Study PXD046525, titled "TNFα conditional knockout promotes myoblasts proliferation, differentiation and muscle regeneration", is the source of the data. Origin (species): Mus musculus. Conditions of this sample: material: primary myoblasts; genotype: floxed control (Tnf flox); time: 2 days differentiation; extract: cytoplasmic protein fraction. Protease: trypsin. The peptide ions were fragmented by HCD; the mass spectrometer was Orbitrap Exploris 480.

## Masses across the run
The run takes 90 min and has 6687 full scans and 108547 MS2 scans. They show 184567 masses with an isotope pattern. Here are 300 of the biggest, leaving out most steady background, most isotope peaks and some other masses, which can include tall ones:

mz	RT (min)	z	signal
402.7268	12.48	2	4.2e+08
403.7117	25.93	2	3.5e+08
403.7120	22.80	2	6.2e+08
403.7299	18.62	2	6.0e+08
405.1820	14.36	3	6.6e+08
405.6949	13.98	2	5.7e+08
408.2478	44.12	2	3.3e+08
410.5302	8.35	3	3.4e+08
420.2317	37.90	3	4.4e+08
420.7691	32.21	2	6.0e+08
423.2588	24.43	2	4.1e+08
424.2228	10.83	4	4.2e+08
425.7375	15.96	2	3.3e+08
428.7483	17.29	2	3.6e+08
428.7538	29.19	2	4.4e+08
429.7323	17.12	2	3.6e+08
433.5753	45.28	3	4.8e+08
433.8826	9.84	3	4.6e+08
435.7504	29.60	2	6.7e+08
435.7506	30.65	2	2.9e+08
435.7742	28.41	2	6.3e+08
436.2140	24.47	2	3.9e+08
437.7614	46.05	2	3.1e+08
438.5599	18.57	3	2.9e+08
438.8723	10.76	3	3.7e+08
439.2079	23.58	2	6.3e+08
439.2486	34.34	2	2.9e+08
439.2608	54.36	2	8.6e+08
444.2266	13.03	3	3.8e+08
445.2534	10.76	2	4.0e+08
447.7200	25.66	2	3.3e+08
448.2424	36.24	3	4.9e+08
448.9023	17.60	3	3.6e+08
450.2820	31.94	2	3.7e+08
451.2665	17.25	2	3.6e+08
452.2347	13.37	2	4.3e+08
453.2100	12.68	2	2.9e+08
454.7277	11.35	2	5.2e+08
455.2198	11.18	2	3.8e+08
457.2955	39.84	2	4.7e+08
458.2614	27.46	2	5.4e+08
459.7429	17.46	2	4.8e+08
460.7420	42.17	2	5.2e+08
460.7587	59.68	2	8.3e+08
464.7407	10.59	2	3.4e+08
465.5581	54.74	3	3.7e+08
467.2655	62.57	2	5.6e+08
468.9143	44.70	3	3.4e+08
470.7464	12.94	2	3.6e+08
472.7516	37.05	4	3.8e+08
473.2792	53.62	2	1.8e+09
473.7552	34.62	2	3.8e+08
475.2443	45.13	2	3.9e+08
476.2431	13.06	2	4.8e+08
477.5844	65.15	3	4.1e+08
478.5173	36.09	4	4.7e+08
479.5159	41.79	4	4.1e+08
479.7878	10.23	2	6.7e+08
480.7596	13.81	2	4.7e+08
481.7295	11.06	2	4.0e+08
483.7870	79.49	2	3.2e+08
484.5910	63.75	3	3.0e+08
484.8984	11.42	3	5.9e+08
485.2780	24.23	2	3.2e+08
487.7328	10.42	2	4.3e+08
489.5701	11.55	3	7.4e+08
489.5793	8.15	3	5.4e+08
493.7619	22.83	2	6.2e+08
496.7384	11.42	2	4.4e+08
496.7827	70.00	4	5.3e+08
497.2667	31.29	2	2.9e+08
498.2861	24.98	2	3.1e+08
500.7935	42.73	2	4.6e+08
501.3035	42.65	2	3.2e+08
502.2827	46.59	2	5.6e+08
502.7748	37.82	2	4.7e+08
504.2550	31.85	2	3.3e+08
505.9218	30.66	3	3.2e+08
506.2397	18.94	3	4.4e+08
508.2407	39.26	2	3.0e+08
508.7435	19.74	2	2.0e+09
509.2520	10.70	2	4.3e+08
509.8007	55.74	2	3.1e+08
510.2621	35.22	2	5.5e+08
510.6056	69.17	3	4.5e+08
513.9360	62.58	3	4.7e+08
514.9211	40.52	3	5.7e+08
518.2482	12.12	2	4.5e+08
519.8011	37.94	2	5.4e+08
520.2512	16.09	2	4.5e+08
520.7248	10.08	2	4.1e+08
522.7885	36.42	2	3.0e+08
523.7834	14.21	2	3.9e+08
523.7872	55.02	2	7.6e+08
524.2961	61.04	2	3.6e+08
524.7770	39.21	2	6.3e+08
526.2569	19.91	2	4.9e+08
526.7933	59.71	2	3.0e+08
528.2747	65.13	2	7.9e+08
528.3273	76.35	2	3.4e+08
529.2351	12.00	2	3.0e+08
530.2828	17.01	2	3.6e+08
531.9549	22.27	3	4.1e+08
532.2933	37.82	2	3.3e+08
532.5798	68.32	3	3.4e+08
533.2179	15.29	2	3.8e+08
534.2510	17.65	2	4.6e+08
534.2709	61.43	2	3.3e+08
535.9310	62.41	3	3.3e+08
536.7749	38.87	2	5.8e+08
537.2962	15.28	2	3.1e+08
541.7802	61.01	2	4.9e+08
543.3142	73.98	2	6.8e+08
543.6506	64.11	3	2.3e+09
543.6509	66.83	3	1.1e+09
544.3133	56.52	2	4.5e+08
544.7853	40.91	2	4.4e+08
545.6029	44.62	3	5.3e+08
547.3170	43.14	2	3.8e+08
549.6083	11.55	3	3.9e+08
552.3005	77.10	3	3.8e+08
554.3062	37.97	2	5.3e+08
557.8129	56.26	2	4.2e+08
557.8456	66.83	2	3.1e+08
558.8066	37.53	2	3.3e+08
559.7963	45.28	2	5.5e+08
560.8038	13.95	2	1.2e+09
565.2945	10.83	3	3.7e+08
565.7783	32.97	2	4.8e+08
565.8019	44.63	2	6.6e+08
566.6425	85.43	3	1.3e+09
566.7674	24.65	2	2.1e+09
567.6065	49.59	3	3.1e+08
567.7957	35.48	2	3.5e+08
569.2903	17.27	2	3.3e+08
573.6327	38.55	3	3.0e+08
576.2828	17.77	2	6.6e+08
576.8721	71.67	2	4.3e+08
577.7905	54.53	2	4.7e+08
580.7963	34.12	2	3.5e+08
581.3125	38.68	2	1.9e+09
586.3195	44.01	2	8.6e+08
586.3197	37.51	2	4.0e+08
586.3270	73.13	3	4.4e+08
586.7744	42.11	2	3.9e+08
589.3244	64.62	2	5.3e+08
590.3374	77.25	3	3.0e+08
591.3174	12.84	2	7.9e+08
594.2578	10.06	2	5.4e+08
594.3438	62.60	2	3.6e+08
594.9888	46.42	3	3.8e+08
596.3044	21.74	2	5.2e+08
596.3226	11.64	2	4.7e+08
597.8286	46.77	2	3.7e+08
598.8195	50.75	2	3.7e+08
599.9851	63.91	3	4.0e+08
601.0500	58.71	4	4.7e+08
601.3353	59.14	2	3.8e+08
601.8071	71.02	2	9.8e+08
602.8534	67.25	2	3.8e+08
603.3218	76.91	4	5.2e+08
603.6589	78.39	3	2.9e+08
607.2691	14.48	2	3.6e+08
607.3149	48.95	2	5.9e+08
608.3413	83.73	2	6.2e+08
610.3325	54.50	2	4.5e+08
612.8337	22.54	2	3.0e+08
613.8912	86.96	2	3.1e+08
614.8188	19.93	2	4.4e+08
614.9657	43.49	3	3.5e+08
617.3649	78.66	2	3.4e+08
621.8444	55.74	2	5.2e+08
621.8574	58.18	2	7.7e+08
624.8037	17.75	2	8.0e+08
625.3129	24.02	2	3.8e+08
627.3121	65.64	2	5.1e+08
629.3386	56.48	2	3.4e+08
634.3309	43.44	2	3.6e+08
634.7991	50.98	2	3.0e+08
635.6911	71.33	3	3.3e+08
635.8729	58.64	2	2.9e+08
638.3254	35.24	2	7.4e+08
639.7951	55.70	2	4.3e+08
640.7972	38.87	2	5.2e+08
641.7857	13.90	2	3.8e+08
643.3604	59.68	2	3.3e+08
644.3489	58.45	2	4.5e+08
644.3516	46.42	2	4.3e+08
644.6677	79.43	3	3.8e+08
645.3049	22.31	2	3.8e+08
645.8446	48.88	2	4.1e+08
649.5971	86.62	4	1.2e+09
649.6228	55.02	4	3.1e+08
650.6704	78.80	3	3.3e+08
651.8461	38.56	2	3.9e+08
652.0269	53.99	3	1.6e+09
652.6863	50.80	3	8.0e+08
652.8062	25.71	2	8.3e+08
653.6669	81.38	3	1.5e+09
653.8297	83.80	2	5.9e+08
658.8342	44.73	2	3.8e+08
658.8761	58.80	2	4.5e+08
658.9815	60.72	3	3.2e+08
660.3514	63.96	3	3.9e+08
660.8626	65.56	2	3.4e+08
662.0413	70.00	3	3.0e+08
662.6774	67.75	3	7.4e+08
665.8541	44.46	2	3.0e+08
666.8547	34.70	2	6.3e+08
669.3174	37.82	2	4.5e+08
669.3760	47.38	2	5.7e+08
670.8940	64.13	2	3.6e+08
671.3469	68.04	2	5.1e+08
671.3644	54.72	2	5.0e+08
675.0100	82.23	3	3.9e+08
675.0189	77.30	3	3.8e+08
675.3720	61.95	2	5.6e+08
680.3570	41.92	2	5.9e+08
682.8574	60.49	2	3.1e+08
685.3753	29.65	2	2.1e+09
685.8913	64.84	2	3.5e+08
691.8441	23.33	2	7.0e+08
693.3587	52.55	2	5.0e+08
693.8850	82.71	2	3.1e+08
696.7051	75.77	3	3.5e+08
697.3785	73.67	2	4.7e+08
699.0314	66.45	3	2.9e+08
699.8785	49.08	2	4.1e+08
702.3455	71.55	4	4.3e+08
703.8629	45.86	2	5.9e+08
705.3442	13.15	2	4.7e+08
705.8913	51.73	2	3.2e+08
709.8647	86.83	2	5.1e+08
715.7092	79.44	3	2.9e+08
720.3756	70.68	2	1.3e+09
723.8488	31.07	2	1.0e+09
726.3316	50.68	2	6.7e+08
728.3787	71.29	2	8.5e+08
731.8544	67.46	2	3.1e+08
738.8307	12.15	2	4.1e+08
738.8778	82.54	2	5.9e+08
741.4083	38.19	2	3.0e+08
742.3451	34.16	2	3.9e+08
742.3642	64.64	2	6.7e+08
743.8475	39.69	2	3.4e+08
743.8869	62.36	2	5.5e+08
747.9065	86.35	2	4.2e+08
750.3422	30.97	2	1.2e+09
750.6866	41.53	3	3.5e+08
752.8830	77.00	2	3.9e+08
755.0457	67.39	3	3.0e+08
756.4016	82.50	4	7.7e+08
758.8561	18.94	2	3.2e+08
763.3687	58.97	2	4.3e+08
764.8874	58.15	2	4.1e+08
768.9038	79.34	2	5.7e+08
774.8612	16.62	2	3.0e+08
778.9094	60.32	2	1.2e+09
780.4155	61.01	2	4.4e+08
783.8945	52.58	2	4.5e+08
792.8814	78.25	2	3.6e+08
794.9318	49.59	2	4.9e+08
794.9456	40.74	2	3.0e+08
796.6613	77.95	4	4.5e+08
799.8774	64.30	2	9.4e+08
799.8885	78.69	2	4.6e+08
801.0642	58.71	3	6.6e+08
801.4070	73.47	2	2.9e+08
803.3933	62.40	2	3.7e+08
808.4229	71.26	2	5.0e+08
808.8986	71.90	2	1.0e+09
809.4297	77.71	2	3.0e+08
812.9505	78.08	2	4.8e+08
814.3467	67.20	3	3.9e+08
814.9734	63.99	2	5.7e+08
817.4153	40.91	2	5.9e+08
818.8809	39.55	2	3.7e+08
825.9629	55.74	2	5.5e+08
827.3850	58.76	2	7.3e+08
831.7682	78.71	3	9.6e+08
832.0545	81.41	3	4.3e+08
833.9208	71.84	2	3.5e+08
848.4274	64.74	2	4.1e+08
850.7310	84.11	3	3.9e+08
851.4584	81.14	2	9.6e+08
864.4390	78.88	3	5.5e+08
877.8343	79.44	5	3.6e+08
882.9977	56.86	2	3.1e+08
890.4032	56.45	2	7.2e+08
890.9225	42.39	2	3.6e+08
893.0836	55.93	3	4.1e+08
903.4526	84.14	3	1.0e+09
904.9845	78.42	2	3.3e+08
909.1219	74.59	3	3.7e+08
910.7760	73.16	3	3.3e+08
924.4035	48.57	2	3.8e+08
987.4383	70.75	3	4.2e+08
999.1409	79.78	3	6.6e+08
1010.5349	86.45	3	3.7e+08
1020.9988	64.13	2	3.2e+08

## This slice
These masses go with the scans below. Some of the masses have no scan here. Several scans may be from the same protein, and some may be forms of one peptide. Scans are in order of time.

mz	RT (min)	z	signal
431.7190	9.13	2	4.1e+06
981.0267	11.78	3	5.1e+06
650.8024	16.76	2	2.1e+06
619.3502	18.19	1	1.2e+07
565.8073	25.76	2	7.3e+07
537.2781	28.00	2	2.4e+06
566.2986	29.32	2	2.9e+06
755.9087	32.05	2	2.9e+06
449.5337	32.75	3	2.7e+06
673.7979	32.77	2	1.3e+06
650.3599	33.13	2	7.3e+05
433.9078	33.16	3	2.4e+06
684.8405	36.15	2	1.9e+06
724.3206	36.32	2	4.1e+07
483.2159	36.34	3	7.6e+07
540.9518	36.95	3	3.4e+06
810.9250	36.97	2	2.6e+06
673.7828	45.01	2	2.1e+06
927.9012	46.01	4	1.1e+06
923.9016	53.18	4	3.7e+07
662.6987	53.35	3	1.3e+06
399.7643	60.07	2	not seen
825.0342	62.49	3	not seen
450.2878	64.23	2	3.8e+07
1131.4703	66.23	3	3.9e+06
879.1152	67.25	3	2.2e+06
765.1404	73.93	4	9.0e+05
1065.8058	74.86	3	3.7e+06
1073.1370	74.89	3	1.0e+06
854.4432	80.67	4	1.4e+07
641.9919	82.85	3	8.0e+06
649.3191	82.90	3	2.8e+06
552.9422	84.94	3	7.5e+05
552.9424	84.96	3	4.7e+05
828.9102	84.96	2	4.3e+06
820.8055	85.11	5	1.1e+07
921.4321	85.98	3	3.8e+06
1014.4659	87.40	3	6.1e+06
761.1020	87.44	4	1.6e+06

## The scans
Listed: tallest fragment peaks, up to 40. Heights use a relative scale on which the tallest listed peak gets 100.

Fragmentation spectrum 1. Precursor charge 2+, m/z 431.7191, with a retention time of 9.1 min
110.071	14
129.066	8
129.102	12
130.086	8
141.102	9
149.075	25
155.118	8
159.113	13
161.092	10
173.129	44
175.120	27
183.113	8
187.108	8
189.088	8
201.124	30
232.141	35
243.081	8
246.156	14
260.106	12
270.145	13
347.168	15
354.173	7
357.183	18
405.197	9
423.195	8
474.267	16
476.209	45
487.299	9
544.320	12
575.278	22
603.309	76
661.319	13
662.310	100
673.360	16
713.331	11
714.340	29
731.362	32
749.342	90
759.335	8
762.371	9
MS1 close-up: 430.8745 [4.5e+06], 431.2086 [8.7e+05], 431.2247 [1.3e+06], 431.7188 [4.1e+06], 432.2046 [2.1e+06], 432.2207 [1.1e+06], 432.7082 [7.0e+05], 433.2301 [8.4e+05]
ID: LSSVEDGR [secure, 99%]
Peak identities: 175.120 [y1]; 232.141 [y2]; 347.168 [y3]; 476.209 [y4]; 575.278 [y5]; 662.310 [y6]; 749.342 [y7]; 201.124 [b2]; 183.113 [b2-H2O]; 270.145 [b3-H2O]; 173.129 [a2]; 159.113 [internal SV-CO]; 187.108 [internal SV]

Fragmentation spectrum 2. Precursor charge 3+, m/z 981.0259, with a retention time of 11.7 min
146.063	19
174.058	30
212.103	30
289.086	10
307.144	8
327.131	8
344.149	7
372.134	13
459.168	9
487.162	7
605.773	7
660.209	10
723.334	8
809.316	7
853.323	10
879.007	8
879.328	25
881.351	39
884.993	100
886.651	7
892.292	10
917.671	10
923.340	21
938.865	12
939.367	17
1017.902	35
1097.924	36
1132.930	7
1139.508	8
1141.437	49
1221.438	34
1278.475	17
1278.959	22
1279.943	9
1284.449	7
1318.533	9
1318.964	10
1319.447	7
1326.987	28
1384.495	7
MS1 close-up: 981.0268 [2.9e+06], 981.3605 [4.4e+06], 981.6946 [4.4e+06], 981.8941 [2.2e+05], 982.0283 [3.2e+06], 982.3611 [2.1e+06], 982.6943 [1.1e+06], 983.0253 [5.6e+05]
ID: [Acetyl]-MDPNC[Carbamidomethyl]SC[Carbamidomethyl]ASDGSC[Carbamidomethyl]SC[Carbamidomethyl]AGAC[Carbamidomethyl]KC[Carbamidomethyl]KQC[Carbamidomethyl]K [secure, 99%]
Peak identities: 307.144 [y2]; 723.334 [y5]; 1139.508 [y9]; 605.773 [y10++]; 809.316 [y13++]; 881.351 [y15++]; 938.865 [y16++]; 1017.902 [y18++]; 1097.924 [y19++]; 1141.437 [y20++]; 1221.438 [y21++]; 1278.475 [y22++]; 1326.987 [y23++]; 884.993 [y23+++]; 1384.495 [y24++]; 923.340 [y24+++]; 174.058 [b1]; 289.086 [b2]; 660.209 [b5]; 1132.930 [y20-NH3++]; 146.063 [a1]; 212.103 [internal PN]; 327.131 [internal DPN]; 372.134 [internal PNC[Carbamidomethyl]]; 459.168 [internal PNC[Carbamidomethyl]S]; 487.162 [internal DPNC[Carbamidomethyl]]; 939.367 [y16++ iso1]

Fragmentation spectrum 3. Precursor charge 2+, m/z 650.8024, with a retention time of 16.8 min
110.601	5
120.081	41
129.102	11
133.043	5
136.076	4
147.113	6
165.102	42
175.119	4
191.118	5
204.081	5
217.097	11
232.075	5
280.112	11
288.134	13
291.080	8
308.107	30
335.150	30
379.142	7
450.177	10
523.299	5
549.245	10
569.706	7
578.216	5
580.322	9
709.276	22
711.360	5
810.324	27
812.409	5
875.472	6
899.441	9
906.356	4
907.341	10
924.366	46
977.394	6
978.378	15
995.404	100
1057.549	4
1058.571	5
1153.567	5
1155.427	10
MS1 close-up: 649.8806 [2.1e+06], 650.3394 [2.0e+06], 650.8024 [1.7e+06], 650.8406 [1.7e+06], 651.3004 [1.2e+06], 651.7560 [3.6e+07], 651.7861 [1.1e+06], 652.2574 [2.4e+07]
ID: GADGTSTMGPPGPR [probable, 90%]
Peak identities: 175.119 [y1]; 523.299 [y5]; 580.322 [y6]; 711.360 [y7]; 812.409 [y8]; 899.441 [y9]
Probable co-eluting peptide: FC[Carbamidomethyl]ANTC[Carbamidomethyl]VDC[Carbamidomethyl]R, 2+, precursor 651.76. Ions: 308.107 [b2]; 335.150 [y2]; 379.142 [b3]; 450.177 [y3]; 549.245 [y4]; 709.276 [y5]; 810.324 [y6]; 924.366 [y7]; 995.404 [y8]

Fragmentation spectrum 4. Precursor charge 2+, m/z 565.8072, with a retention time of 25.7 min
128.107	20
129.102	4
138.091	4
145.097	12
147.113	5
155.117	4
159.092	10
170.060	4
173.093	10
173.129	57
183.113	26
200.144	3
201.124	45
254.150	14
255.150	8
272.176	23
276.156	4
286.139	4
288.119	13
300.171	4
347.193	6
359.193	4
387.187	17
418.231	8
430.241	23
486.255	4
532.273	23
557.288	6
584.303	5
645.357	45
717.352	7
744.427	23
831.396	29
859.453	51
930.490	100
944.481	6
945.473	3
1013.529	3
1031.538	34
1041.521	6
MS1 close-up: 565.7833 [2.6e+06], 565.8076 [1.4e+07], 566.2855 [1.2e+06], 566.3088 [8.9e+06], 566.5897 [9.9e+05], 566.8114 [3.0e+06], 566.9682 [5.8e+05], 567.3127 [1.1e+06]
ID: VTADVINAAEK [secure, 99%]
Peak identities: 147.113 [y1]; 276.156 [y2]; 347.193 [y3]; 418.231 [y4]; 532.273 [y5]; 645.357 [y6]; 744.427 [y7]; 859.453 [y8]; 930.490 [y9]; 1031.538 [y10]; 201.124 [b2]; 387.187 [b4]; 486.255 [b5]; 129.102 [y1-H2O]; 1013.529 [y10-H2O]; 183.113 [b2-H2O]; 254.150 [b3-H2O]; 173.129 [a2]; 359.193 [a4]; 557.288 [precursor-NH3++]; 145.097 [internal TA-CO]; 173.093 [internal TA]; 286.139 [internal ADV]; 288.119 [internal TAD]
Probable co-eluting peptide: WINATDPSAR, 2+, precursor 565.78. Ions: 300.171 [b2]; 430.241 [y4]; 717.352 [y7]; 831.396 [y8]; 944.481 [y9]

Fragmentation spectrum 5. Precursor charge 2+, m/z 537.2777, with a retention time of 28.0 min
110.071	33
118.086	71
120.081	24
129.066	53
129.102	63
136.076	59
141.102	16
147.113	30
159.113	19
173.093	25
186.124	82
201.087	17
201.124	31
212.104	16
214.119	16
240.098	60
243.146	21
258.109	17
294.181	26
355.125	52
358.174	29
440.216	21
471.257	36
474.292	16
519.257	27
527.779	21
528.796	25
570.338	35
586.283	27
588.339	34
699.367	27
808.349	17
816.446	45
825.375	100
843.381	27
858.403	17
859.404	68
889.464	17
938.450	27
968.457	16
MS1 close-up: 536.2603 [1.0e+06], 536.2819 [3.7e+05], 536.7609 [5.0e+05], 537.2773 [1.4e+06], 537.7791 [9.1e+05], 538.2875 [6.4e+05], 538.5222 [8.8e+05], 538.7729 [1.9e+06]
ID: EQDINKDLV [secure, 99%]
Peak identities: 118.086 [y1]; 474.292 [y4]; 588.339 [y5]; 816.446 [y7]; 258.109 [b2]; 843.381 [b7]; 240.098 [b2-H2O]; 355.125 [b3-H2O]; 825.375 [b7-H2O]; 938.450 [b8-H2O]; 358.174 [internal NKD]; 471.257 [internal DINK]

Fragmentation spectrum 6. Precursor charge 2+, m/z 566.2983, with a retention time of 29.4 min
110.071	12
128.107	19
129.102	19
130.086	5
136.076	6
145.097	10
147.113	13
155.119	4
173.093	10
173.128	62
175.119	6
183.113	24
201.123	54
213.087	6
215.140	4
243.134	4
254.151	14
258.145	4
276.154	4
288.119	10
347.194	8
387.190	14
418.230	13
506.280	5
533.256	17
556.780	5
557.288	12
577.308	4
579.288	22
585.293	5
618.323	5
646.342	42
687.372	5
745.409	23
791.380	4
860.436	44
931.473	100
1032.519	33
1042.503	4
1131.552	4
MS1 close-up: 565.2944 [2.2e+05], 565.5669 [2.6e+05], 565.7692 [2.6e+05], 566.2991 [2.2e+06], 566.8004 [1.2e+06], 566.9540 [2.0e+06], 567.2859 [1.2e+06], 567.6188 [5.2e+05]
Against scan 4, this peptide measures about 0.98 Da heavier. Recurring here: that scan's b2, b4, y1, y2, y3 and y4. Shifted by that mass: that scan's y5 to 533.256, y6 to 646.342, y7 to 745.409, y8 to 860.436, y9 to 931.473.
ID: VTADVIN[Deamidated]AAEK [secure, 99%]
Peak identities: 147.113 [y1]; 276.154 [y2]; 347.194 [y3]; 418.230 [y4]; 533.256 [y5]; 646.342 [y6]; 745.409 [y7]; 860.436 [y8]; 931.473 [y9]; 1032.519 [y10]; 201.123 [b2]; 387.190 [b4]; 129.102 [y1-H2O]; 130.086 [y1-NH3]; 258.145 [y2-H2O]; 183.113 [b2-H2O]; 254.151 [b3-H2O]; 173.128 [a2]; 557.288 [precursor-H2O++]; 145.097 [internal TA-CO]; 173.093 [internal TA]; 288.119 [internal TAD]

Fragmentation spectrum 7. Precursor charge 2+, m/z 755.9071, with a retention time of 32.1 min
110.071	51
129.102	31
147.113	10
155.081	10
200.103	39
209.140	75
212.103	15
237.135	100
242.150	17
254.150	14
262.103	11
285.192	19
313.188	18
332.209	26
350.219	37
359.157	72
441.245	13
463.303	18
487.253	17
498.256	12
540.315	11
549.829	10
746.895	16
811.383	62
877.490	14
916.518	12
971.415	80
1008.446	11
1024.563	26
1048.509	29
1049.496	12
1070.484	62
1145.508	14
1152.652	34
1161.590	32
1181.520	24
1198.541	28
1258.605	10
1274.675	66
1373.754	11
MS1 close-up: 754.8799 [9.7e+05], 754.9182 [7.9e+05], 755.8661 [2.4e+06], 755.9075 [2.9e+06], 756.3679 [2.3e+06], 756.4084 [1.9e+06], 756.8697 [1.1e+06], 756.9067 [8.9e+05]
ID: HVILGTQQFKPNE [secure, 99%]
Peak identities: 262.103 [y2]; 359.157 [y3]; 487.253 [y4]; 1048.509 [y9]; 1161.590 [y10]; 1274.675 [y11]; 1373.754 [y12]; 237.135 [b2]; 350.219 [b3]; 463.303 [b4]; 877.490 [b8]; 1024.563 [b9]; 1152.652 [b10]; 332.209 [b3-H2O]; 209.140 [a2]; 746.895 [precursor-H2O++]; 212.103 [internal PN]; 110.071 [imm. H]

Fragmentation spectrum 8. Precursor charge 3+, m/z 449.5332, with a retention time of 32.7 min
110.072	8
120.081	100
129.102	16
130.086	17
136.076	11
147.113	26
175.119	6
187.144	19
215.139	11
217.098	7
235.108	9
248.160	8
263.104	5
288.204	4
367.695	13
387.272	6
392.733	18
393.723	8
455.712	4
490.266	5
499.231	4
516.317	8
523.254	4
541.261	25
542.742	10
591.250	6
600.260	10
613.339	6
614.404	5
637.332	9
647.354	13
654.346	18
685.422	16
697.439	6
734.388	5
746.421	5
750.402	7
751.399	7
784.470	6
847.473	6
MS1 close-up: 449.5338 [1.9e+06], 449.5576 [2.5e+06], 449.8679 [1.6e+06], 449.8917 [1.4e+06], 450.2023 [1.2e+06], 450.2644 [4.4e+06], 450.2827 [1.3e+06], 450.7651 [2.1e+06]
ID: FDSSC[Carbamidomethyl]HFFATK [secure, 99%]
Peak identities: 147.113 [y1]; 248.160 [y2]; 613.339 [y5]; 750.402 [y6]; 455.712 [y7++]; 499.231 [y8++]; 542.742 [y9++]; 600.260 [y10++]; 263.104 [b2]; 129.102 [y1-H2O]; 130.086 [y1-NH3]; 591.250 [y10-H2O++]; 235.108 [a2]; 110.072 [imm. H]; 120.081 [imm. F]

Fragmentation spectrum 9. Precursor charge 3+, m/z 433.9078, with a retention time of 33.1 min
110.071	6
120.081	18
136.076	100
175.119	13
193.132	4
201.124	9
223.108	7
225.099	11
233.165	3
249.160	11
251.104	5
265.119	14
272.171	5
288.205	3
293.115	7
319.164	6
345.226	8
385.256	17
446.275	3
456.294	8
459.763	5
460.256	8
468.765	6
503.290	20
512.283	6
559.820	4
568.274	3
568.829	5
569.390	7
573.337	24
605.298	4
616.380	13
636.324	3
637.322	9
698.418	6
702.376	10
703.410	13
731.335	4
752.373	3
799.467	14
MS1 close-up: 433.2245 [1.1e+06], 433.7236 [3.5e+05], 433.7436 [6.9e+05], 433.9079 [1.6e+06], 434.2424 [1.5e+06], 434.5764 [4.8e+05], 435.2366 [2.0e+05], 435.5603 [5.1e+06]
ID: YLSHTELAPLR [secure, 99%]
Peak identities: 175.119 [y1]; 288.205 [y2]; 385.256 [y3]; 193.132 [y3++]; 456.294 [y4]; 698.418 [y6]; 799.467 [y7]; 468.765 [y8++]; 512.283 [y9++]; 568.829 [y10++]; 731.335 [b6]; 459.763 [y8-H2O++]; 460.256 [y8-NH3++]; 559.820 [y10-H2O++]; 249.160 [a2]; 201.124 [internal LS]; 225.099 [internal SH]; 110.071 [imm. H]; 136.076 [imm. Y]

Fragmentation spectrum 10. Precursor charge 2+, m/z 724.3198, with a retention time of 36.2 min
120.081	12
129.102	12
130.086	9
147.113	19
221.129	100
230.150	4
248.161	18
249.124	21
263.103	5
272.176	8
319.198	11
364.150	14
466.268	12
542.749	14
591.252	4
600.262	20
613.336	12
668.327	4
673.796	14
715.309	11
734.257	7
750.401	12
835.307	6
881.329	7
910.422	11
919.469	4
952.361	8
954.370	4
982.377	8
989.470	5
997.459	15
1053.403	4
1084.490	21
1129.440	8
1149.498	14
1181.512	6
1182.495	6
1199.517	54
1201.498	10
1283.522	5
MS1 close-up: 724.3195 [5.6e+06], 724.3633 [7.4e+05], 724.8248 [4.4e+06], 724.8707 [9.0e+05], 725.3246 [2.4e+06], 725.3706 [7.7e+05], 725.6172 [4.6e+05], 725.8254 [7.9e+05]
Relative to scan 8, the neutral mass is about 101.05 Da heavier. The peaks in common include scan 8's y1, y2, y5, y6, y9++ and y10++. Shifted by that mass: that scan's b2 to 364.150 (b3 here).
ID: TFDSSC[Carbamidomethyl]HFFATK [secure, 99%]
Peak identities: 147.113 [y1]; 248.161 [y2]; 319.198 [y3]; 466.268 [y4]; 613.336 [y5]; 750.401 [y6]; 910.422 [y7]; 997.459 [y8]; 1084.490 [y9]; 542.749 [y9++]; 1199.517 [y10]; 600.262 [y10++]; 673.796 [y11++]; 249.124 [b2]; 364.150 [b3]; 835.307 [b7]; 982.377 [b8]; 1129.440 [b9]; 129.102 [y1-H2O]; 130.086 [y1-NH3]; 230.150 [y2-H2O]; 1181.512 [y10-H2O]; 1182.495 [y10-NH3]; 591.252 [y10-H2O++]; 1283.522 [b11-H2O]; 221.129 [a2]; 715.309 [precursor-H2O++]; 263.103 [internal FD]; 120.081 [imm. F]

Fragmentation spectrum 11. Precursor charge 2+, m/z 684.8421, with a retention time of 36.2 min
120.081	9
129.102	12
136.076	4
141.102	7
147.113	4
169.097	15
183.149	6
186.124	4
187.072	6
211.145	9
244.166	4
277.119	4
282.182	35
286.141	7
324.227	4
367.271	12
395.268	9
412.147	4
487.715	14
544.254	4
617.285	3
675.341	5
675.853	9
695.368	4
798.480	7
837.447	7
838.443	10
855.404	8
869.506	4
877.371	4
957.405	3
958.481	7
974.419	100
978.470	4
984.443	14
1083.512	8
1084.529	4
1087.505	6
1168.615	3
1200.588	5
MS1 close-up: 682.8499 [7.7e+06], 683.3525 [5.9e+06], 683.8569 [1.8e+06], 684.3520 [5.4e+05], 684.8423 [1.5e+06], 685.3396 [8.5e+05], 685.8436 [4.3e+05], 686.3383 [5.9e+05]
ID: APLIPMEHCTTR [probable, 90%]
Peak identities: 617.285 [y5]; 877.371 [y7]; 974.419 [y8]; 487.715 [y8++]; 1087.505 [y9]; 544.254 [y9++]; 1200.588 [y10]; 169.097 [b2]; 282.182 [b3]; 395.268 [b4]; 141.102 [a2]; 367.271 [a4]; 183.149 [internal PL-CO]; 211.145 [internal PL]; 324.227 [internal PLI]

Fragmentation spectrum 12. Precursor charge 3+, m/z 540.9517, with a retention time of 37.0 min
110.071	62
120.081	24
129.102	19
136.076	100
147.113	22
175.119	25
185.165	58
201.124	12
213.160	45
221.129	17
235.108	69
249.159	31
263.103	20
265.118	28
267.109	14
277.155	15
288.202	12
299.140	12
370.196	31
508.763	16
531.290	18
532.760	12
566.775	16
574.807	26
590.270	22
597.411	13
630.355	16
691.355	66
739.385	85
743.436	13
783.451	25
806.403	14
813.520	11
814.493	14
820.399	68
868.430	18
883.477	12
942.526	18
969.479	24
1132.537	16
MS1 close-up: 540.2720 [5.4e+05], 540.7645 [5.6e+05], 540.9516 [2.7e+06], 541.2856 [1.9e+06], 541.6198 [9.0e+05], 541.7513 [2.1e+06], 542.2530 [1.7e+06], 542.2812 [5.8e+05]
ID: VILYYTEPGSHVSR [probable, 90%]
Peak identities: 175.119 [y1]; 739.385 [y7]; 370.196 [y7++]; 868.430 [y8]; 969.479 [y9]; 1132.537 [y10]; 566.775 [y10++]; 213.160 [b2]; 185.165 [a2]; 249.159 [internal LY-CO]; 265.118 [internal YT]; 277.155 [internal LY]; 110.071 [imm. H]; 136.076 [imm. Y]

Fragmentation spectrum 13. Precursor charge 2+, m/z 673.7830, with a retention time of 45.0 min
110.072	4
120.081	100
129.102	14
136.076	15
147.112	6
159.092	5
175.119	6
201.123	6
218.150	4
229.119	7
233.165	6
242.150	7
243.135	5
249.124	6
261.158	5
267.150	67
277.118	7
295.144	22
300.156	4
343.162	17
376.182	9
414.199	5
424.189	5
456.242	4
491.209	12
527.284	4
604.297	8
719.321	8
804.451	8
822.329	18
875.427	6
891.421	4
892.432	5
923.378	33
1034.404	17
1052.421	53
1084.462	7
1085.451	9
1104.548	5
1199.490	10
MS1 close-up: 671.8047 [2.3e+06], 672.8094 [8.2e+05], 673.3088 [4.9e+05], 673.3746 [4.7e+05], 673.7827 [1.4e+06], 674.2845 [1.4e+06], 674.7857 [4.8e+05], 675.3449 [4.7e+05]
ID: FFETCDLDNDK [secure, 99%]
Peak identities: 147.112 [y1]; 376.182 [y3]; 491.209 [y4]; 604.297 [y5]; 719.321 [y6]; 822.329 [y7]; 923.378 [y8]; 1052.421 [y9]; 1199.490 [y10]; 295.144 [b2]; 424.189 [b3]; 129.102 [y1-H2O]; 1034.404 [y9-H2O]; 267.150 [a2]; 201.123 [internal DL-CO]; 229.119 [internal DL]; 249.124 [internal FE-CO]; 277.118 [internal FE]; 343.162 [internal LDN]; 120.081 [imm. F]

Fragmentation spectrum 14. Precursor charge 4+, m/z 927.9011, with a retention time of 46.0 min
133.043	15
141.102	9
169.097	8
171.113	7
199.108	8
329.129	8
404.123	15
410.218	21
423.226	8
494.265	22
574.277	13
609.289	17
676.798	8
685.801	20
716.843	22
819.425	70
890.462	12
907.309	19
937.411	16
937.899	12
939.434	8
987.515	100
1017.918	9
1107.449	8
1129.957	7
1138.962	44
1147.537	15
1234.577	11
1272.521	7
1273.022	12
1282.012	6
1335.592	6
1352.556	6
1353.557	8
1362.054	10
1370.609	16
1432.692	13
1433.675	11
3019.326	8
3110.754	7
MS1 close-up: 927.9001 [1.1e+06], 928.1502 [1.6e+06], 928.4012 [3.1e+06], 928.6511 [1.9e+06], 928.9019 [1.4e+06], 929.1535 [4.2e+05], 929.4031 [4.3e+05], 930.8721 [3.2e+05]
ID: HGKVC[Carbamidomethyl]ELDESNTPM[Oxidation]C[Carbamidomethyl]VC[Carbamidomethyl]QDPTSC[Carbamidomethyl]PAPIGEFEK [probable, 90%]
Peak identities: 423.226 [y3]; 609.289 [y5]; 819.425 [y7]; 410.218 [y7++]; 890.462 [y8]; 987.515 [y9]; 494.265 [y9++]; 1147.537 [y10]; 574.277 [y10++]; 1234.577 [y11]; 1432.692 [y13]; 716.843 [y13++]; 939.434 [b8]; 1370.609 [b12]; 685.801 [b12++]; 937.411 [b16++]; 1138.962 [b19++]; 1353.557 [b12-NH3]; 676.798 [b12-H2O++]; 1129.957 [b19-H2O++]; 1272.521 [b22-H2O++]; 1273.022 [b22-NH3++]; 1352.556 [b23-H2O++]; 141.102 [internal PA-CO]; 169.097 [internal PA]; 171.113 [internal IG]; 199.108 [internal TP]; 329.129 [internal C[Carbamidomethyl]PA]; 404.123 [internal C[Carbamidomethyl]QD]; 133.043 [imm. C(cam)]

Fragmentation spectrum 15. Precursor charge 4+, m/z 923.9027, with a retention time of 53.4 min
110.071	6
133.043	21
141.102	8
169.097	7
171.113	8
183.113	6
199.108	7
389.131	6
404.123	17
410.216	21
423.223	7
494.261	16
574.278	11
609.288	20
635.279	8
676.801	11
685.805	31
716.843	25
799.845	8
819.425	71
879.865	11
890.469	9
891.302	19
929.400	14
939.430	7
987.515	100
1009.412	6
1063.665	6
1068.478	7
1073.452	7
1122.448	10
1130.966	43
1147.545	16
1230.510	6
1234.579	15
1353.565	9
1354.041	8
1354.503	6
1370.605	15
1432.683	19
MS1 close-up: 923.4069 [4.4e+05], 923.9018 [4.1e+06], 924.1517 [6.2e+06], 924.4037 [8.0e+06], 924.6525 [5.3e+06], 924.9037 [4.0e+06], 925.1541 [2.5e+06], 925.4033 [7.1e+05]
Relative to scan 14, this peptide measures about 15.99 Da lighter. Shared peaks include scan 14's y8, y9, y9++, y10, y10++, y11, y13 and y13++. Moved by the same mass, divided by the ion's charge: that scan's b16++ to 929.400, b19++ to 1130.966.
ID: HGKVC[Carbamidomethyl]ELDESNTPMC[Carbamidomethyl]VC[Carbamidomethyl]QDPTSC[Carbamidomethyl]PAPIGEFEK [secure, 99%]
Peak identities: 423.223 [y3]; 609.288 [y5]; 819.425 [y7]; 410.216 [y7++]; 890.469 [y8]; 987.515 [y9]; 494.261 [y9++]; 1147.545 [y10]; 574.278 [y10++]; 1234.579 [y11]; 1432.683 [y13]; 716.843 [y13++]; 939.430 [b8]; 1068.478 [b9]; 635.279 [b11++]; 1370.605 [b12]; 685.805 [b12++]; 799.845 [b14++]; 879.865 [b15++]; 929.400 [b16++]; 1009.412 [b17++]; 1073.452 [b18++]; 1130.966 [b19++]; 676.801 [b12-H2O++]; 1122.448 [b19-NH3++]; 141.102 [internal PA-CO]; 169.097 [internal PA]; 171.113 [internal IG]; 199.108 [internal TP]; 389.131 [internal PMC[Carbamidomethyl]]; 404.123 [internal C[Carbamidomethyl]QD]; 110.071 [imm. H]; 133.043 [imm. C(cam)]

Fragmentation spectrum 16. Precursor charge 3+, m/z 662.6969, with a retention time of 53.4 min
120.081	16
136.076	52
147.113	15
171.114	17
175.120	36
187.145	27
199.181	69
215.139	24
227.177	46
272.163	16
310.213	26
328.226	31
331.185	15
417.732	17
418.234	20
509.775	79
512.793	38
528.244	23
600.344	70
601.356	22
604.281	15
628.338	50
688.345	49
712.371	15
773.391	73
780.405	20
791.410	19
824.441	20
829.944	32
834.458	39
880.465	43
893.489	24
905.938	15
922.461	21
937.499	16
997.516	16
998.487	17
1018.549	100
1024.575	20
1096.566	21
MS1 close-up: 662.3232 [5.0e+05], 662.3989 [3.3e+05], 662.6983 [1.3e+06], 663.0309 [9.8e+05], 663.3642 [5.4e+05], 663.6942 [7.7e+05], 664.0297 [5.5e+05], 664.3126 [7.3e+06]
ID: ILTLGLNQDPSPHPNTLR [probable, 90%]
Peak identities: 175.120 [y1]; 600.344 [y5]; 834.458 [y7]; 417.732 [y7++]; 1018.549 [y9]; 509.775 [y9++]; 688.345 [y12++]; 773.391 [y14++]; 829.944 [y15++]; 880.465 [y16++]; 227.177 [b2]; 328.226 [b3]; 310.213 [b3-H2O]; 199.181 [a2]; 171.114 [internal LG]; 187.145 [internal LT-CO]; 215.139 [internal LT]; 272.163 [internal TLG]

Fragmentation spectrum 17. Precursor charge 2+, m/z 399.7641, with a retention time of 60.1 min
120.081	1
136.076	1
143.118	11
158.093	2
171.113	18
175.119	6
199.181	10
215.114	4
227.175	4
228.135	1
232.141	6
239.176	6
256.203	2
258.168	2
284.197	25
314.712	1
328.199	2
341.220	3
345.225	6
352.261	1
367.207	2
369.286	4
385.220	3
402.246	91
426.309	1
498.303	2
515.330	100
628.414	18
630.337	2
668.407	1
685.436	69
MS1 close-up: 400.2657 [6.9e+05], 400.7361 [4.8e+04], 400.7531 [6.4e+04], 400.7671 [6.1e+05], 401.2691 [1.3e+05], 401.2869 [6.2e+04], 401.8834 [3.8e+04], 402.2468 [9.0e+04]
ID: LGILGLGR [uncertain, 50%]; else LGIIGLGR [uncertain, 50%]
Peak identities under the best match: 175.119 [y1]; 232.141 [y2]; 345.225 [y3]; 402.246 [y4]; 515.330 [y5]; 258.168 [y5++]; 628.414 [y6]; 314.712 [y6++]; 685.436 [y7]; 171.113 [b2]; 284.197 [b3]; 158.093 [y1-NH3]; 215.114 [y2-NH3]; 328.199 [y3-NH3]; 385.220 [y4-NH3]; 498.303 [y5-NH3]; 668.407 [y7-NH3]; 143.118 [a2]; 256.203 [a3]; 199.181 [internal IL-CO]; 227.175 [internal IL]; 228.135 [internal GLG]; 341.220 [internal GILG]

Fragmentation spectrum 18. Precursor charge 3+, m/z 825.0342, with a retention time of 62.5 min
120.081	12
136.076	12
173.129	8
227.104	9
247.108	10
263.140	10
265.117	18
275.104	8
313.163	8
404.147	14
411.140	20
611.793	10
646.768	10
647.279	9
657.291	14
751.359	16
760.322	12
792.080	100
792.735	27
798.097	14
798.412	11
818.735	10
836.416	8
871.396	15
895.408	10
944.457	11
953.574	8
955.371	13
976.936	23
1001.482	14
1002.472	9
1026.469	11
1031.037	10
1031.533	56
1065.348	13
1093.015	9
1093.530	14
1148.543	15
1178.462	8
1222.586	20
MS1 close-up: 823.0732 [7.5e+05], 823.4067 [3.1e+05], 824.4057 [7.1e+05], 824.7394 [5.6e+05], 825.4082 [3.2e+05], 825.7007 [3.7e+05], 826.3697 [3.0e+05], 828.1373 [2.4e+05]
ID: EYEVYDSSPHLEC[Carbamidomethyl]LAEFQEK [uncertain, 60%]
Peak identities: 751.359 [y6]; 895.408 [y15++]; 976.936 [y16++]; 1026.469 [y17++]; 275.104 [b2-H2O]; 404.147 [b3-H2O]; 955.371 [b8-H2O]; 265.117 [a2]; 120.081 [imm. F]; 136.076 [imm. Y]

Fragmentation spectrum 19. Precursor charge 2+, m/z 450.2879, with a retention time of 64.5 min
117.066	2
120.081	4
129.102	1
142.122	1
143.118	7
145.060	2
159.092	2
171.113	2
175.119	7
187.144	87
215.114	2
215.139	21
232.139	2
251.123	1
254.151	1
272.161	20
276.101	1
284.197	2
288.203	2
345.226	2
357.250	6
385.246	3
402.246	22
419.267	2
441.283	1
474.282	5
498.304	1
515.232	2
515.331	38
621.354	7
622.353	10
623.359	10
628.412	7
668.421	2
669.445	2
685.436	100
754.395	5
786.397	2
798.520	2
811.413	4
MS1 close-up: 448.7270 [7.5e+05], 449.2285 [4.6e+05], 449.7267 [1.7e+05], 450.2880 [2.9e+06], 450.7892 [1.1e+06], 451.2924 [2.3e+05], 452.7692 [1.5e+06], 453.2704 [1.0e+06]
ID: TLGILGLGR [uncertain, 50%]; else TLGIIGLGR [uncertain, 50%]
Peak identities under the best match: 175.119 [y1]; 232.139 [y2]; 345.226 [y3]; 402.246 [y4]; 515.331 [y5]; 628.412 [y6]; 685.436 [y7]; 798.520 [y8]; 215.139 [b2]; 272.161 [b3]; 385.246 [b4]; 215.114 [y2-NH3]; 498.304 [y5-NH3]; 254.151 [b3-H2O]; 187.144 [a2]; 357.250 [a4]; 441.283 [precursor-H2O++]; 143.118 [internal LG-CO]; 171.113 [internal LG]; 284.197 [internal LGI]

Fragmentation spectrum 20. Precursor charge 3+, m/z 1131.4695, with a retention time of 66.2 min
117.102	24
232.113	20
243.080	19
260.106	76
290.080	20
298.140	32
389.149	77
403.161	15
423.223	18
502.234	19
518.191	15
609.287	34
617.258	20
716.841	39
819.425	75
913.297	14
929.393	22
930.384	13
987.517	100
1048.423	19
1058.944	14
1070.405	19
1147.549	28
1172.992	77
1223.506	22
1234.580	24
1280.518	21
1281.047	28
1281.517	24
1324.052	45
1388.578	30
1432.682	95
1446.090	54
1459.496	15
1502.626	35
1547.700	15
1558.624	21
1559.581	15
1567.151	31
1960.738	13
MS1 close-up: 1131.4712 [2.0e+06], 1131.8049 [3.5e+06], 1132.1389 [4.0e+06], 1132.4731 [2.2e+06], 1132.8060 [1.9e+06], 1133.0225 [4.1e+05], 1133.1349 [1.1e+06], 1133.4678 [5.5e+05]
ID: no reliable match

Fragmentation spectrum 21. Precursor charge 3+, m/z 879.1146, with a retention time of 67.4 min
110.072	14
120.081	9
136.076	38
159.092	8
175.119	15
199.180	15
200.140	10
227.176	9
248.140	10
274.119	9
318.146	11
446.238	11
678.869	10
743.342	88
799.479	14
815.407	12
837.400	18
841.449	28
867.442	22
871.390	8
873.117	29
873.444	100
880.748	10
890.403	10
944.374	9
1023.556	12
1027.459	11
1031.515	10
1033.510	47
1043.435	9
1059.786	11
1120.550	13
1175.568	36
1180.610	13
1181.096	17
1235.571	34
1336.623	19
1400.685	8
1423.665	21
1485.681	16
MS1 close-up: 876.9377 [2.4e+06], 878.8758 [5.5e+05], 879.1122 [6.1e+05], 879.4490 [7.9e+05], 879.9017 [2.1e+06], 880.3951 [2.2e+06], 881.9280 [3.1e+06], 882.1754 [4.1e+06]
ID: QFGQLDQHPIDGYLSHTELAPLR [probable, 90%]
Peak identities: 175.119 [y1]; 799.479 [y7]; 1023.556 [y9]; 678.869 [y12++]; 841.449 [y15++]; 1031.515 [y18++]; 1180.610 [y21++]; 1336.623 [b12]; 248.140 [a2]; 873.117 [precursor-H2O+++]; 873.444 [precursor-NH3+++]; 446.238 [internal FGQL]; 110.072 [imm. H]; 120.081 [imm. F]; 136.076 [imm. Y]

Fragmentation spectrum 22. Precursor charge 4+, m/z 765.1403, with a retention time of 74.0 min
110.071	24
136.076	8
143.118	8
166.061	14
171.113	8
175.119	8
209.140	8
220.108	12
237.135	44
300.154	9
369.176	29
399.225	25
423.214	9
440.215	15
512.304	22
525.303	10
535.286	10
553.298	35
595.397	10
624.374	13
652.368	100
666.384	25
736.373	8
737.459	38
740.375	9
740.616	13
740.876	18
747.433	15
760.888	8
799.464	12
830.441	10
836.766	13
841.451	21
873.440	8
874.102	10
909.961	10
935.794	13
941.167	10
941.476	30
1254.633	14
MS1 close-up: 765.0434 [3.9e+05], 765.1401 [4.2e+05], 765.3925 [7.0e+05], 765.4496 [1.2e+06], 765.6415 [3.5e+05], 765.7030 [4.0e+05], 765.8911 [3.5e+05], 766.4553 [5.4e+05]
Relative to scan 21, this peptide measures about 422.21 Da heavier. Recurring here: scan 21's y1, y7 and y15++.
ID: VHWQFGQLDQHPIDGYLSHTELAPLR [probable, 90%]
Peak identities: 175.119 [y1]; 799.464 [y7]; 736.373 [y13++]; 841.451 [y15++]; 740.375 [y25++++]; 237.135 [b2]; 423.214 [b3]; 369.176 [b6-H2O++]; 209.140 [a2]; 760.888 [precursor-NH3++++]; 110.071 [imm. H]; 136.076 [imm. Y]

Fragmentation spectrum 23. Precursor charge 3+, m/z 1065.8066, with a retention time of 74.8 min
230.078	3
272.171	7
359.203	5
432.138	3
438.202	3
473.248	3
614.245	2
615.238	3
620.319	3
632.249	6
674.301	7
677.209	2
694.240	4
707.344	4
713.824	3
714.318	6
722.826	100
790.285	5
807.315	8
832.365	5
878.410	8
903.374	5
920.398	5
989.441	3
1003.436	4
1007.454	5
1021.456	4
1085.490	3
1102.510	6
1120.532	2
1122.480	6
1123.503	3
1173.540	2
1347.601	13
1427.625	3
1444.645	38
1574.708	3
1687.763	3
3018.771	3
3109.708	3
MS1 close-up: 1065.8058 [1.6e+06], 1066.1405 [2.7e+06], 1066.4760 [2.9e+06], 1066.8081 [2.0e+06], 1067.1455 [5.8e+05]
ID: DNSDFDLLTVSETANEPPQDEGNSFNSPR [secure, 99%]
Peak identities: 272.171 [y2]; 359.203 [y3]; 473.248 [y4]; 620.319 [y5]; 707.344 [y6]; 878.410 [y8]; 1007.454 [y9]; 1122.480 [y10]; 1347.601 [y12]; 674.301 [y12++]; 1444.645 [y13]; 722.826 [y13++]; 230.078 [b2]; 432.138 [b4]; 694.240 [b6]; 807.315 [b7]; 920.398 [b8]; 1021.456 [b9]; 1120.532 [b10]; 989.441 [y9-H2O]; 1427.625 [y13-NH3]; 713.824 [y13-H2O++]; 714.318 [y13-NH3++]; 677.209 [b6-NH3]; 790.285 [b7-NH3]; 903.374 [b8-NH3]; 1003.436 [b9-H2O]; 1102.510 [b10-H2O]; 438.202 [internal NEPP]

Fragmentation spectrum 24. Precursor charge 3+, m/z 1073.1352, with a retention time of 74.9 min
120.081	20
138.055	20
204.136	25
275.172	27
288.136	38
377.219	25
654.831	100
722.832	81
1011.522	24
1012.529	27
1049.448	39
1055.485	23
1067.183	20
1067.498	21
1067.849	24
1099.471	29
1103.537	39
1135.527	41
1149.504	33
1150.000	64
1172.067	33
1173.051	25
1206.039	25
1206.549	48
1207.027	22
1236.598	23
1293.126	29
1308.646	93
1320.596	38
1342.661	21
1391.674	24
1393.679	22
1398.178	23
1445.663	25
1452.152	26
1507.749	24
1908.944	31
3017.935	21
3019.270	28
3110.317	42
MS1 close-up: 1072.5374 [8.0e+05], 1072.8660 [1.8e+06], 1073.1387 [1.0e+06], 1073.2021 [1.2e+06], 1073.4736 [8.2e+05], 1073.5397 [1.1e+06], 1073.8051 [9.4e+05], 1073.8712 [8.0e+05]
ID: DNSDFDLLTVSETANEPPQDEGNSFNSPR and a sodium ion in place of a proton (+21.982 Da), position not fixed by the fragments [outside chance, 25%]
Peak identities: 722.832 [y13++]; 1049.448 [y19++]; 1149.504 [y21++]; 1206.039 [y22++]; 120.081 [imm. F]; 1150.000 [y21++ iso1]; 1206.549 [y22++ iso1]

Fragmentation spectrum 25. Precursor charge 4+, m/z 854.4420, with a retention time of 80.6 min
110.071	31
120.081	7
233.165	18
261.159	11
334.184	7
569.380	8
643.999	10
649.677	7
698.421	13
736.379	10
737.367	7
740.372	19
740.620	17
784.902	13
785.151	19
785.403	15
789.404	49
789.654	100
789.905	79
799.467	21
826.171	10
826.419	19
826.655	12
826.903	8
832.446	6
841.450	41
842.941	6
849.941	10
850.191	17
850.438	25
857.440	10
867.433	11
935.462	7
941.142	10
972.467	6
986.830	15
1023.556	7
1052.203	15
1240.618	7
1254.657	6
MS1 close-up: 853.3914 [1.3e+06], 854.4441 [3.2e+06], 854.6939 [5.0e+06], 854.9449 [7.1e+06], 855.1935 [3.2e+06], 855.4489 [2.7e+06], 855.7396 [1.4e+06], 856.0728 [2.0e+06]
Against scan 22, the neutral mass is about 357.21 Da heavier. Recurring here: that scan's y7, y13++ and y15++.
ID: IFPVHWQFGQLDQHPIDGYLSHTELAPLR [probable, 90%]
Peak identities: 569.380 [y5]; 698.421 [y6]; 799.467 [y7]; 1023.556 [y9]; 736.379 [y13++]; 841.450 [y15++]; 649.677 [y17+++]; 941.142 [y24+++]; 986.830 [y25+++]; 1052.203 [y27+++]; 789.404 [y27++++]; 826.171 [y28++++]; 261.159 [b2]; 1240.618 [b10]; 867.433 [b14++]; 832.446 [y15-H2O++]; 789.905 [b13-H2O++]; 233.165 [a2]; 849.941 [precursor-H2O++++]; 850.191 [precursor-NH3++++]; 110.071 [imm. H]; 120.081 [imm. F]; 789.654 [y27++++ iso1]; 826.419 [y28++++ iso1]; 850.438 [precursor-NH3++++ iso1]

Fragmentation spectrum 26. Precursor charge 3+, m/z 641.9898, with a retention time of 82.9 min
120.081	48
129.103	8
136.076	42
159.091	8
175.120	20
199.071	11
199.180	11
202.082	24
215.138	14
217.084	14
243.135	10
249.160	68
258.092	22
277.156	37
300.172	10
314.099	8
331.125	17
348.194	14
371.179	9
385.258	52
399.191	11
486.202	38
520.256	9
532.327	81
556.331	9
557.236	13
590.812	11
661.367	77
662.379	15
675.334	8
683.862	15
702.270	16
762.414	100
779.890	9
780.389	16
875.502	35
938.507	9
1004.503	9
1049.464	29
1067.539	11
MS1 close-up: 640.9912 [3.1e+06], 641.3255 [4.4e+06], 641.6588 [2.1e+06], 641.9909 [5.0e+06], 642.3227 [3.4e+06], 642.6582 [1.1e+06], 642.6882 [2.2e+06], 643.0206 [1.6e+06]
ID: YIAPC[Carbamidomethyl]LDSELTEFPLR [secure, 99%]
Peak identities: 175.120 [y1]; 385.258 [y3]; 532.327 [y4]; 661.367 [y5]; 762.414 [y6]; 875.502 [y7]; 277.156 [b2]; 348.194 [b3]; 1049.464 [b9]; 779.890 [y13-H2O++]; 249.160 [a2]; 199.071 [internal SE-H2O]; 215.138 [internal LT]; 217.084 [internal SE]; 243.135 [internal EL]; 258.092 [internal PC[Carbamidomethyl]]; 371.179 [internal PC[Carbamidomethyl]L]; 486.202 [internal PC[Carbamidomethyl]LD]; 120.081 [imm. F]; 136.076 [imm. Y]; 780.389 [y13-H2O++ iso1]

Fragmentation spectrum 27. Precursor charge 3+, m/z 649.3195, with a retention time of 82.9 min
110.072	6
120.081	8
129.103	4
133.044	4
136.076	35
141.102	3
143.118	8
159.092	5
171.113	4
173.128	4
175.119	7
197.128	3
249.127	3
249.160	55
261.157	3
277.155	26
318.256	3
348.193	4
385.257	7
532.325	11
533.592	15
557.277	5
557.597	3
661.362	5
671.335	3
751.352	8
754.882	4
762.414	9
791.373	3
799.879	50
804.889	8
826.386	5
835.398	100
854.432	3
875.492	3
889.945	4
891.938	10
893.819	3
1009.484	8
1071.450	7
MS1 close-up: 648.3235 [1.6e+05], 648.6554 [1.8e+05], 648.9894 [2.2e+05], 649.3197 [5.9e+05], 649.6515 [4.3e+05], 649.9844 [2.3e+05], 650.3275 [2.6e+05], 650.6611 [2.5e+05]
Relative to scan 26, the neutral mass is about 21.99 Da heavier. The peaks in common include scan 26's b2, b3, y1, y3, y4, y5, y6 and y7. Moved by the same mass: that scan's b9 to 1071.450.
ID: YIAPC[Carbamidomethyl]LDSELTEFPLR with a sodium ion in place of a proton (+21.982 Da); the site is not settled [probable, 90%]
Peak identities: 175.119 [y1]; 385.257 [y3]; 532.325 [y4]; 661.362 [y5]; 762.414 [y6]; 875.492 [y7]; 557.277 [y9++]; 671.335 [y11++]; 751.352 [y12++]; 799.879 [y13++]; 533.592 [y13+++]; 835.398 [y14++]; 891.938 [y15++]; 277.155 [b2]; 348.193 [b3]; 1071.450 [b9]; 791.373 [y13-NH3++]; 826.386 [y14-H2O++]; 249.160 [a2]; 120.081 [imm. F]; 133.044 [imm. C(cam)]; 136.076 [imm. Y]

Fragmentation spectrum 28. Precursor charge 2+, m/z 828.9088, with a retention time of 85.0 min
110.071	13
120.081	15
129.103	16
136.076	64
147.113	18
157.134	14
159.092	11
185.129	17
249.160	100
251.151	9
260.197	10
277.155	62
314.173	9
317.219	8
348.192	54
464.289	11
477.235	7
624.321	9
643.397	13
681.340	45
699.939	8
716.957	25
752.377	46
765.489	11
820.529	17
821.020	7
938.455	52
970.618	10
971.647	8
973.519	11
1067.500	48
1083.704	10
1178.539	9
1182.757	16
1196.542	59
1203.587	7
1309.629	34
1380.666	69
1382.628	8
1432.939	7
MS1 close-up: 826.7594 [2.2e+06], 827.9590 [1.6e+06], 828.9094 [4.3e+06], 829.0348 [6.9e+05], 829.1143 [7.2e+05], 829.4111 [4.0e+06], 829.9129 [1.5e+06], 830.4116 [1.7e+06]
ID: YIALEEWAGC[Carbamidomethyl]FGIK [secure, 99%]
Peak identities: 147.113 [y1]; 260.197 [y2]; 317.219 [y3]; 464.289 [y4]; 624.321 [y5]; 681.340 [y6]; 752.377 [y7]; 938.455 [y8]; 1067.500 [y9]; 1196.542 [y10]; 1309.629 [y11]; 1380.666 [y12]; 277.155 [b2]; 348.192 [b3]; 129.103 [y1-H2O]; 1178.539 [y10-H2O]; 249.160 [a2]; 157.134 [internal IA-CO]; 185.129 [internal IA]; 314.173 [internal ALE]; 120.081 [imm. F]; 136.076 [imm. Y]; 159.092 [imm. W]

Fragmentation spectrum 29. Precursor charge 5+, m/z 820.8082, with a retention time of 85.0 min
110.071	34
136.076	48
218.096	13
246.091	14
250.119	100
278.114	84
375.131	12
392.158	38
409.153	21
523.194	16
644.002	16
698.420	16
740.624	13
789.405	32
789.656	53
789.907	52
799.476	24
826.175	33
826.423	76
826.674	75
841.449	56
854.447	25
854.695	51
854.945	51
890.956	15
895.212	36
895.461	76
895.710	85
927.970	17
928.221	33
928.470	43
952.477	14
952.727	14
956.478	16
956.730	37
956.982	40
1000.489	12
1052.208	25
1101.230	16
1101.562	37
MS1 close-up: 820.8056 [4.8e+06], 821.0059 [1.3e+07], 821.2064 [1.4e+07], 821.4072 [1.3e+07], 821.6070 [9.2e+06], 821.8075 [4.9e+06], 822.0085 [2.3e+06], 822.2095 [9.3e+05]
Compared with scan 25, the neutral mass is about 685.27 Da heavier. Recurring here: that scan's y6, y7, y15++ and y27+++.
ID: NYNMYIFPVHWQFGQLDQHPIDGYLSHTELAPLR [uncertain, 60%]
Peak identities: 698.420 [y6]; 799.476 [y7]; 841.449 [y15++]; 1052.208 [y27+++]; 1101.230 [y28+++]; 278.114 [b2]; 392.158 [b3]; 523.194 [b4]; 375.131 [b3-NH3]; 250.119 [a2]; 409.153 [internal YNM]; 110.071 [imm. H]; 136.076 [imm. Y]; 1101.562 [y28+++ iso1]

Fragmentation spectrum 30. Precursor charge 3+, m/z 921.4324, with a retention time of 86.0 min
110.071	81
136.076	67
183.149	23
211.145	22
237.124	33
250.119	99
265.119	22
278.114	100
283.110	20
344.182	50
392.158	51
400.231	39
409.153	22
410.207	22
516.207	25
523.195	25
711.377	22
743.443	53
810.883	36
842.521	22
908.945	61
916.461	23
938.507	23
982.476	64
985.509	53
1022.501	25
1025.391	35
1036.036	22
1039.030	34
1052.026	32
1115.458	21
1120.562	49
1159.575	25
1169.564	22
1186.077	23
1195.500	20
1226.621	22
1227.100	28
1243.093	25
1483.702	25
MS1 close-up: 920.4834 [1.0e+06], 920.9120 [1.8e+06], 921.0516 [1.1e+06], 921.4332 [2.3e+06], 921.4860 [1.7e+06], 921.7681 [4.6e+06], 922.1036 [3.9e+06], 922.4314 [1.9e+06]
ID: NYNMYIFPVHWQFGQLDQHPID [secure, 99%]
Peak identities: 344.182 [y3]; 1022.501 [y9]; 1169.564 [y10]; 1483.702 [y12]; 810.883 [y13++]; 908.945 [y15++]; 982.476 [y16++]; 1039.030 [y17++]; 1120.562 [y18++]; 1186.077 [y19++]; 1243.093 [y20++]; 278.114 [b2]; 392.158 [b3]; 523.195 [b4]; 410.207 [y7-H2O++]; 250.119 [a2]; 183.149 [internal PI-CO]; 211.145 [internal PI]; 409.153 [internal YNM]; 110.071 [imm. H]; 136.076 [imm. Y]

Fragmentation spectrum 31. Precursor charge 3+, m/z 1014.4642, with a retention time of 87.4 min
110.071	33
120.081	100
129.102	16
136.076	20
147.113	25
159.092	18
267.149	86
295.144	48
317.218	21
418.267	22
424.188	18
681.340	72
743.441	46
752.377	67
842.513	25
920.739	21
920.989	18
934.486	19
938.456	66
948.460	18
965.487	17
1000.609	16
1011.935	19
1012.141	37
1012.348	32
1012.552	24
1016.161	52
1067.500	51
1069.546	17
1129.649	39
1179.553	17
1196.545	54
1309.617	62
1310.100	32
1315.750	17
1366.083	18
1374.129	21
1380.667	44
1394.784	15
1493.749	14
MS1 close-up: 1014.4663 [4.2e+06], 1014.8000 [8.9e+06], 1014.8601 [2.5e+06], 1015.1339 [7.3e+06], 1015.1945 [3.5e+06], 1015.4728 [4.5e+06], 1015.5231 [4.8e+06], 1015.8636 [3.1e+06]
Relative to scan 28, the neutral mass is about 1384.57 Da heavier. Recurring here: scan 28's y3, y6, y7, y8, y9, y10, y11 and y12.
ID: FFETC[Carbamidomethyl]DLDNDKYIALEEWAGC[Carbamidomethyl]FGIK [secure, 99%]
Peak identities: 147.113 [y1]; 317.218 [y3]; 681.340 [y6]; 752.377 [y7]; 938.456 [y8]; 1067.500 [y9]; 1196.545 [y10]; 1309.617 [y11]; 1380.667 [y12]; 1493.749 [y13]; 1374.129 [y23++]; 295.144 [b2]; 424.188 [b3]; 129.102 [y1-H2O]; 267.149 [a2]; 120.081 [imm. F]; 136.076 [imm. Y]; 159.092 [imm. W]
Probable co-eluting peptide: QFAPIHAEAPEFIEM[Oxidation]SVEQEILVTGIK, 3+, precursor 1014.86. Ions: 418.267 [y4]; 965.487 [b9]; 1000.609 [y9]; 1129.649 [y10]; 1315.750 [y12]

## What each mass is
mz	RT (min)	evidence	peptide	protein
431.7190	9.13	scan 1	LSSVEDGR	Col15a1
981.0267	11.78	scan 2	[Acetyl]-MDPNC[Carbamidomethyl]SC[Carbamidomethyl]ASDGSC[Carbamidomethyl]SC[Carbamidomethyl]AGAC[Carbamidomethyl]KC[Carbamidomethyl]KQC[Carbamidomethyl]K	Mt2
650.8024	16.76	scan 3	GADGTSTMGPPGPR	Col15a1
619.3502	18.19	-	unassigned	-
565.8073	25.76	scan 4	VTADVINAAEK	Phgdh
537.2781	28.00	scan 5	EQDINKDLV	Sparc
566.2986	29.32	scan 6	VTADVIN[Deamidated]AAEK	Phgdh
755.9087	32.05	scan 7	HVILGTQQFKPNE	Eif3d
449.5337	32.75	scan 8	FDSSC[Carbamidomethyl]HFFATK	Sparc
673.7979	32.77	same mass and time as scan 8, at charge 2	FDSSC[Carbamidomethyl]HFFATK	Sparc
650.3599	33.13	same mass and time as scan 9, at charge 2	YLSHTELAPLR	Sparc
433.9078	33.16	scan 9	YLSHTELAPLR	Sparc
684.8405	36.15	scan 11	APLIPMEHCTTR	Sparc
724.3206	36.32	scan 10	TFDSSC[Carbamidomethyl]HFFATK	Sparc
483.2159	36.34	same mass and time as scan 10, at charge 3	TFDSSC[Carbamidomethyl]HFFATK	Sparc
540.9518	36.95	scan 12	VILYYTEPGSHVSR	Col15a1
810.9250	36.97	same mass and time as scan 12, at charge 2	VILYYTEPGSHVSR	Col15a1
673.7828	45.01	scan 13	FFETCDLDNDK	Sparc
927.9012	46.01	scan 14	HGKVC[Carbamidomethyl]ELDESNTPM[Oxidation]C[Carbamidomethyl]VC[Carbamidomethyl]QDPTSC[Carbamidomethyl]PAPIGEFEK	Sparc
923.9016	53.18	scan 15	HGKVC[Carbamidomethyl]ELDESNTPMC[Carbamidomethyl]VC[Carbamidomethyl]QDPTSC[Carbamidomethyl]PAPIGEFEK	Sparc
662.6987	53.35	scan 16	ILTLGLNQDPSPHPNTLR	Rbsn
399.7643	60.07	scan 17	LGILGLGR (I or L uncertain)	Phgdh (or a close relative)
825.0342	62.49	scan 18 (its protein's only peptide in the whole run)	EYEVYDSSPHLEC[Carbamidomethyl]LAEFQEK (uncertain)	Spc25, if the peptide is right (rests on one peptide)
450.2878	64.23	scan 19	TLGILGLGR (I or L uncertain)	Phgdh (or a close relative)
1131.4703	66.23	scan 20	unassigned	-
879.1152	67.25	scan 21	QFGQLDQHPIDGYLSHTELAPLR	Sparc
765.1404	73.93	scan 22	VHWQFGQLDQHPIDGYLSHTELAPLR	Sparc
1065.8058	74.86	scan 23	DNSDFDLLTVSETANEPPQDEGNSFNSPR	Eif3d
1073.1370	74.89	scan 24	DNSDFDLLTVSETANEPPQDEGNSFNSPR and a sodium ion in place of a proton (+21.982 Da), position not fixed by the fragments (only a guess)	Eif3d, if the peptide is right
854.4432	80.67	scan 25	IFPVHWQFGQLDQHPIDGYLSHTELAPLR	Sparc
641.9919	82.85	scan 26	YIAPC[Carbamidomethyl]LDSELTEFPLR	Sparc
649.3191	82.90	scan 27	YIAPC[Carbamidomethyl]LDSELTEFPLR and a sodium ion in place of a proton (+21.982 Da), position not fixed by the fragments	Sparc
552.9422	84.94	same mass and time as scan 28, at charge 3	YIALEEWAGC[Carbamidomethyl]FGIK	Sparc
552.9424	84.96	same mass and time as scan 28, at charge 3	YIALEEWAGC[Carbamidomethyl]FGIK	Sparc
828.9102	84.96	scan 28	YIALEEWAGC[Carbamidomethyl]FGIK	Sparc
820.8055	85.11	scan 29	NYNMYIFPVHWQFGQLDQHPIDGYLSHTELAPLR (uncertain)	Sparc, if the peptide is right
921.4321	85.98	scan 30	NYNMYIFPVHWQFGQLDQHPID	Sparc
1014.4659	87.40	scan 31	FFETC[Carbamidomethyl]DLDNDKYIALEEWAGC[Carbamidomethyl]FGIK	Sparc
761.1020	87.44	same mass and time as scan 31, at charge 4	FFETC[Carbamidomethyl]DLDNDKYIALEEWAGC[Carbamidomethyl]FGIK	Sparc

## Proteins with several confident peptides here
- Scans 1, 3 and 12: 3 peptides of Collagen alpha-1(XV) chain (Col15a1, O35206). These scans cover residues 124-131, 134-147 and 764-777 of its 1367 residues.
- Scans 4, 6, 17 and 19: 3 peptides of D-3-phosphoglycerate dehydrogenase (Phgdh, Q61753). These scans cover residues 59-69 and 147-155 of its 533 residues. 2 of the peptides could also come from a close relative.
- Scans 5, 8, 9, 10, 11, 13, 14, 15, 21, 22, 25, 26, 27, 28, 30 and 31: 14 peptides of SPARC (Sparc, P07214). These scans cover residues 78-109, 117-128, 150-165 and 222-301 of its 302 residues. Scan 29 may belong here too.
- Scans 7 and 23: 2 peptides of Eukaryotic translation initiation factor 3 subunit D (Eif3d, O70194). These scans cover residues 282-310 and 463-475 of its 548 residues. Scan 24 may belong here too.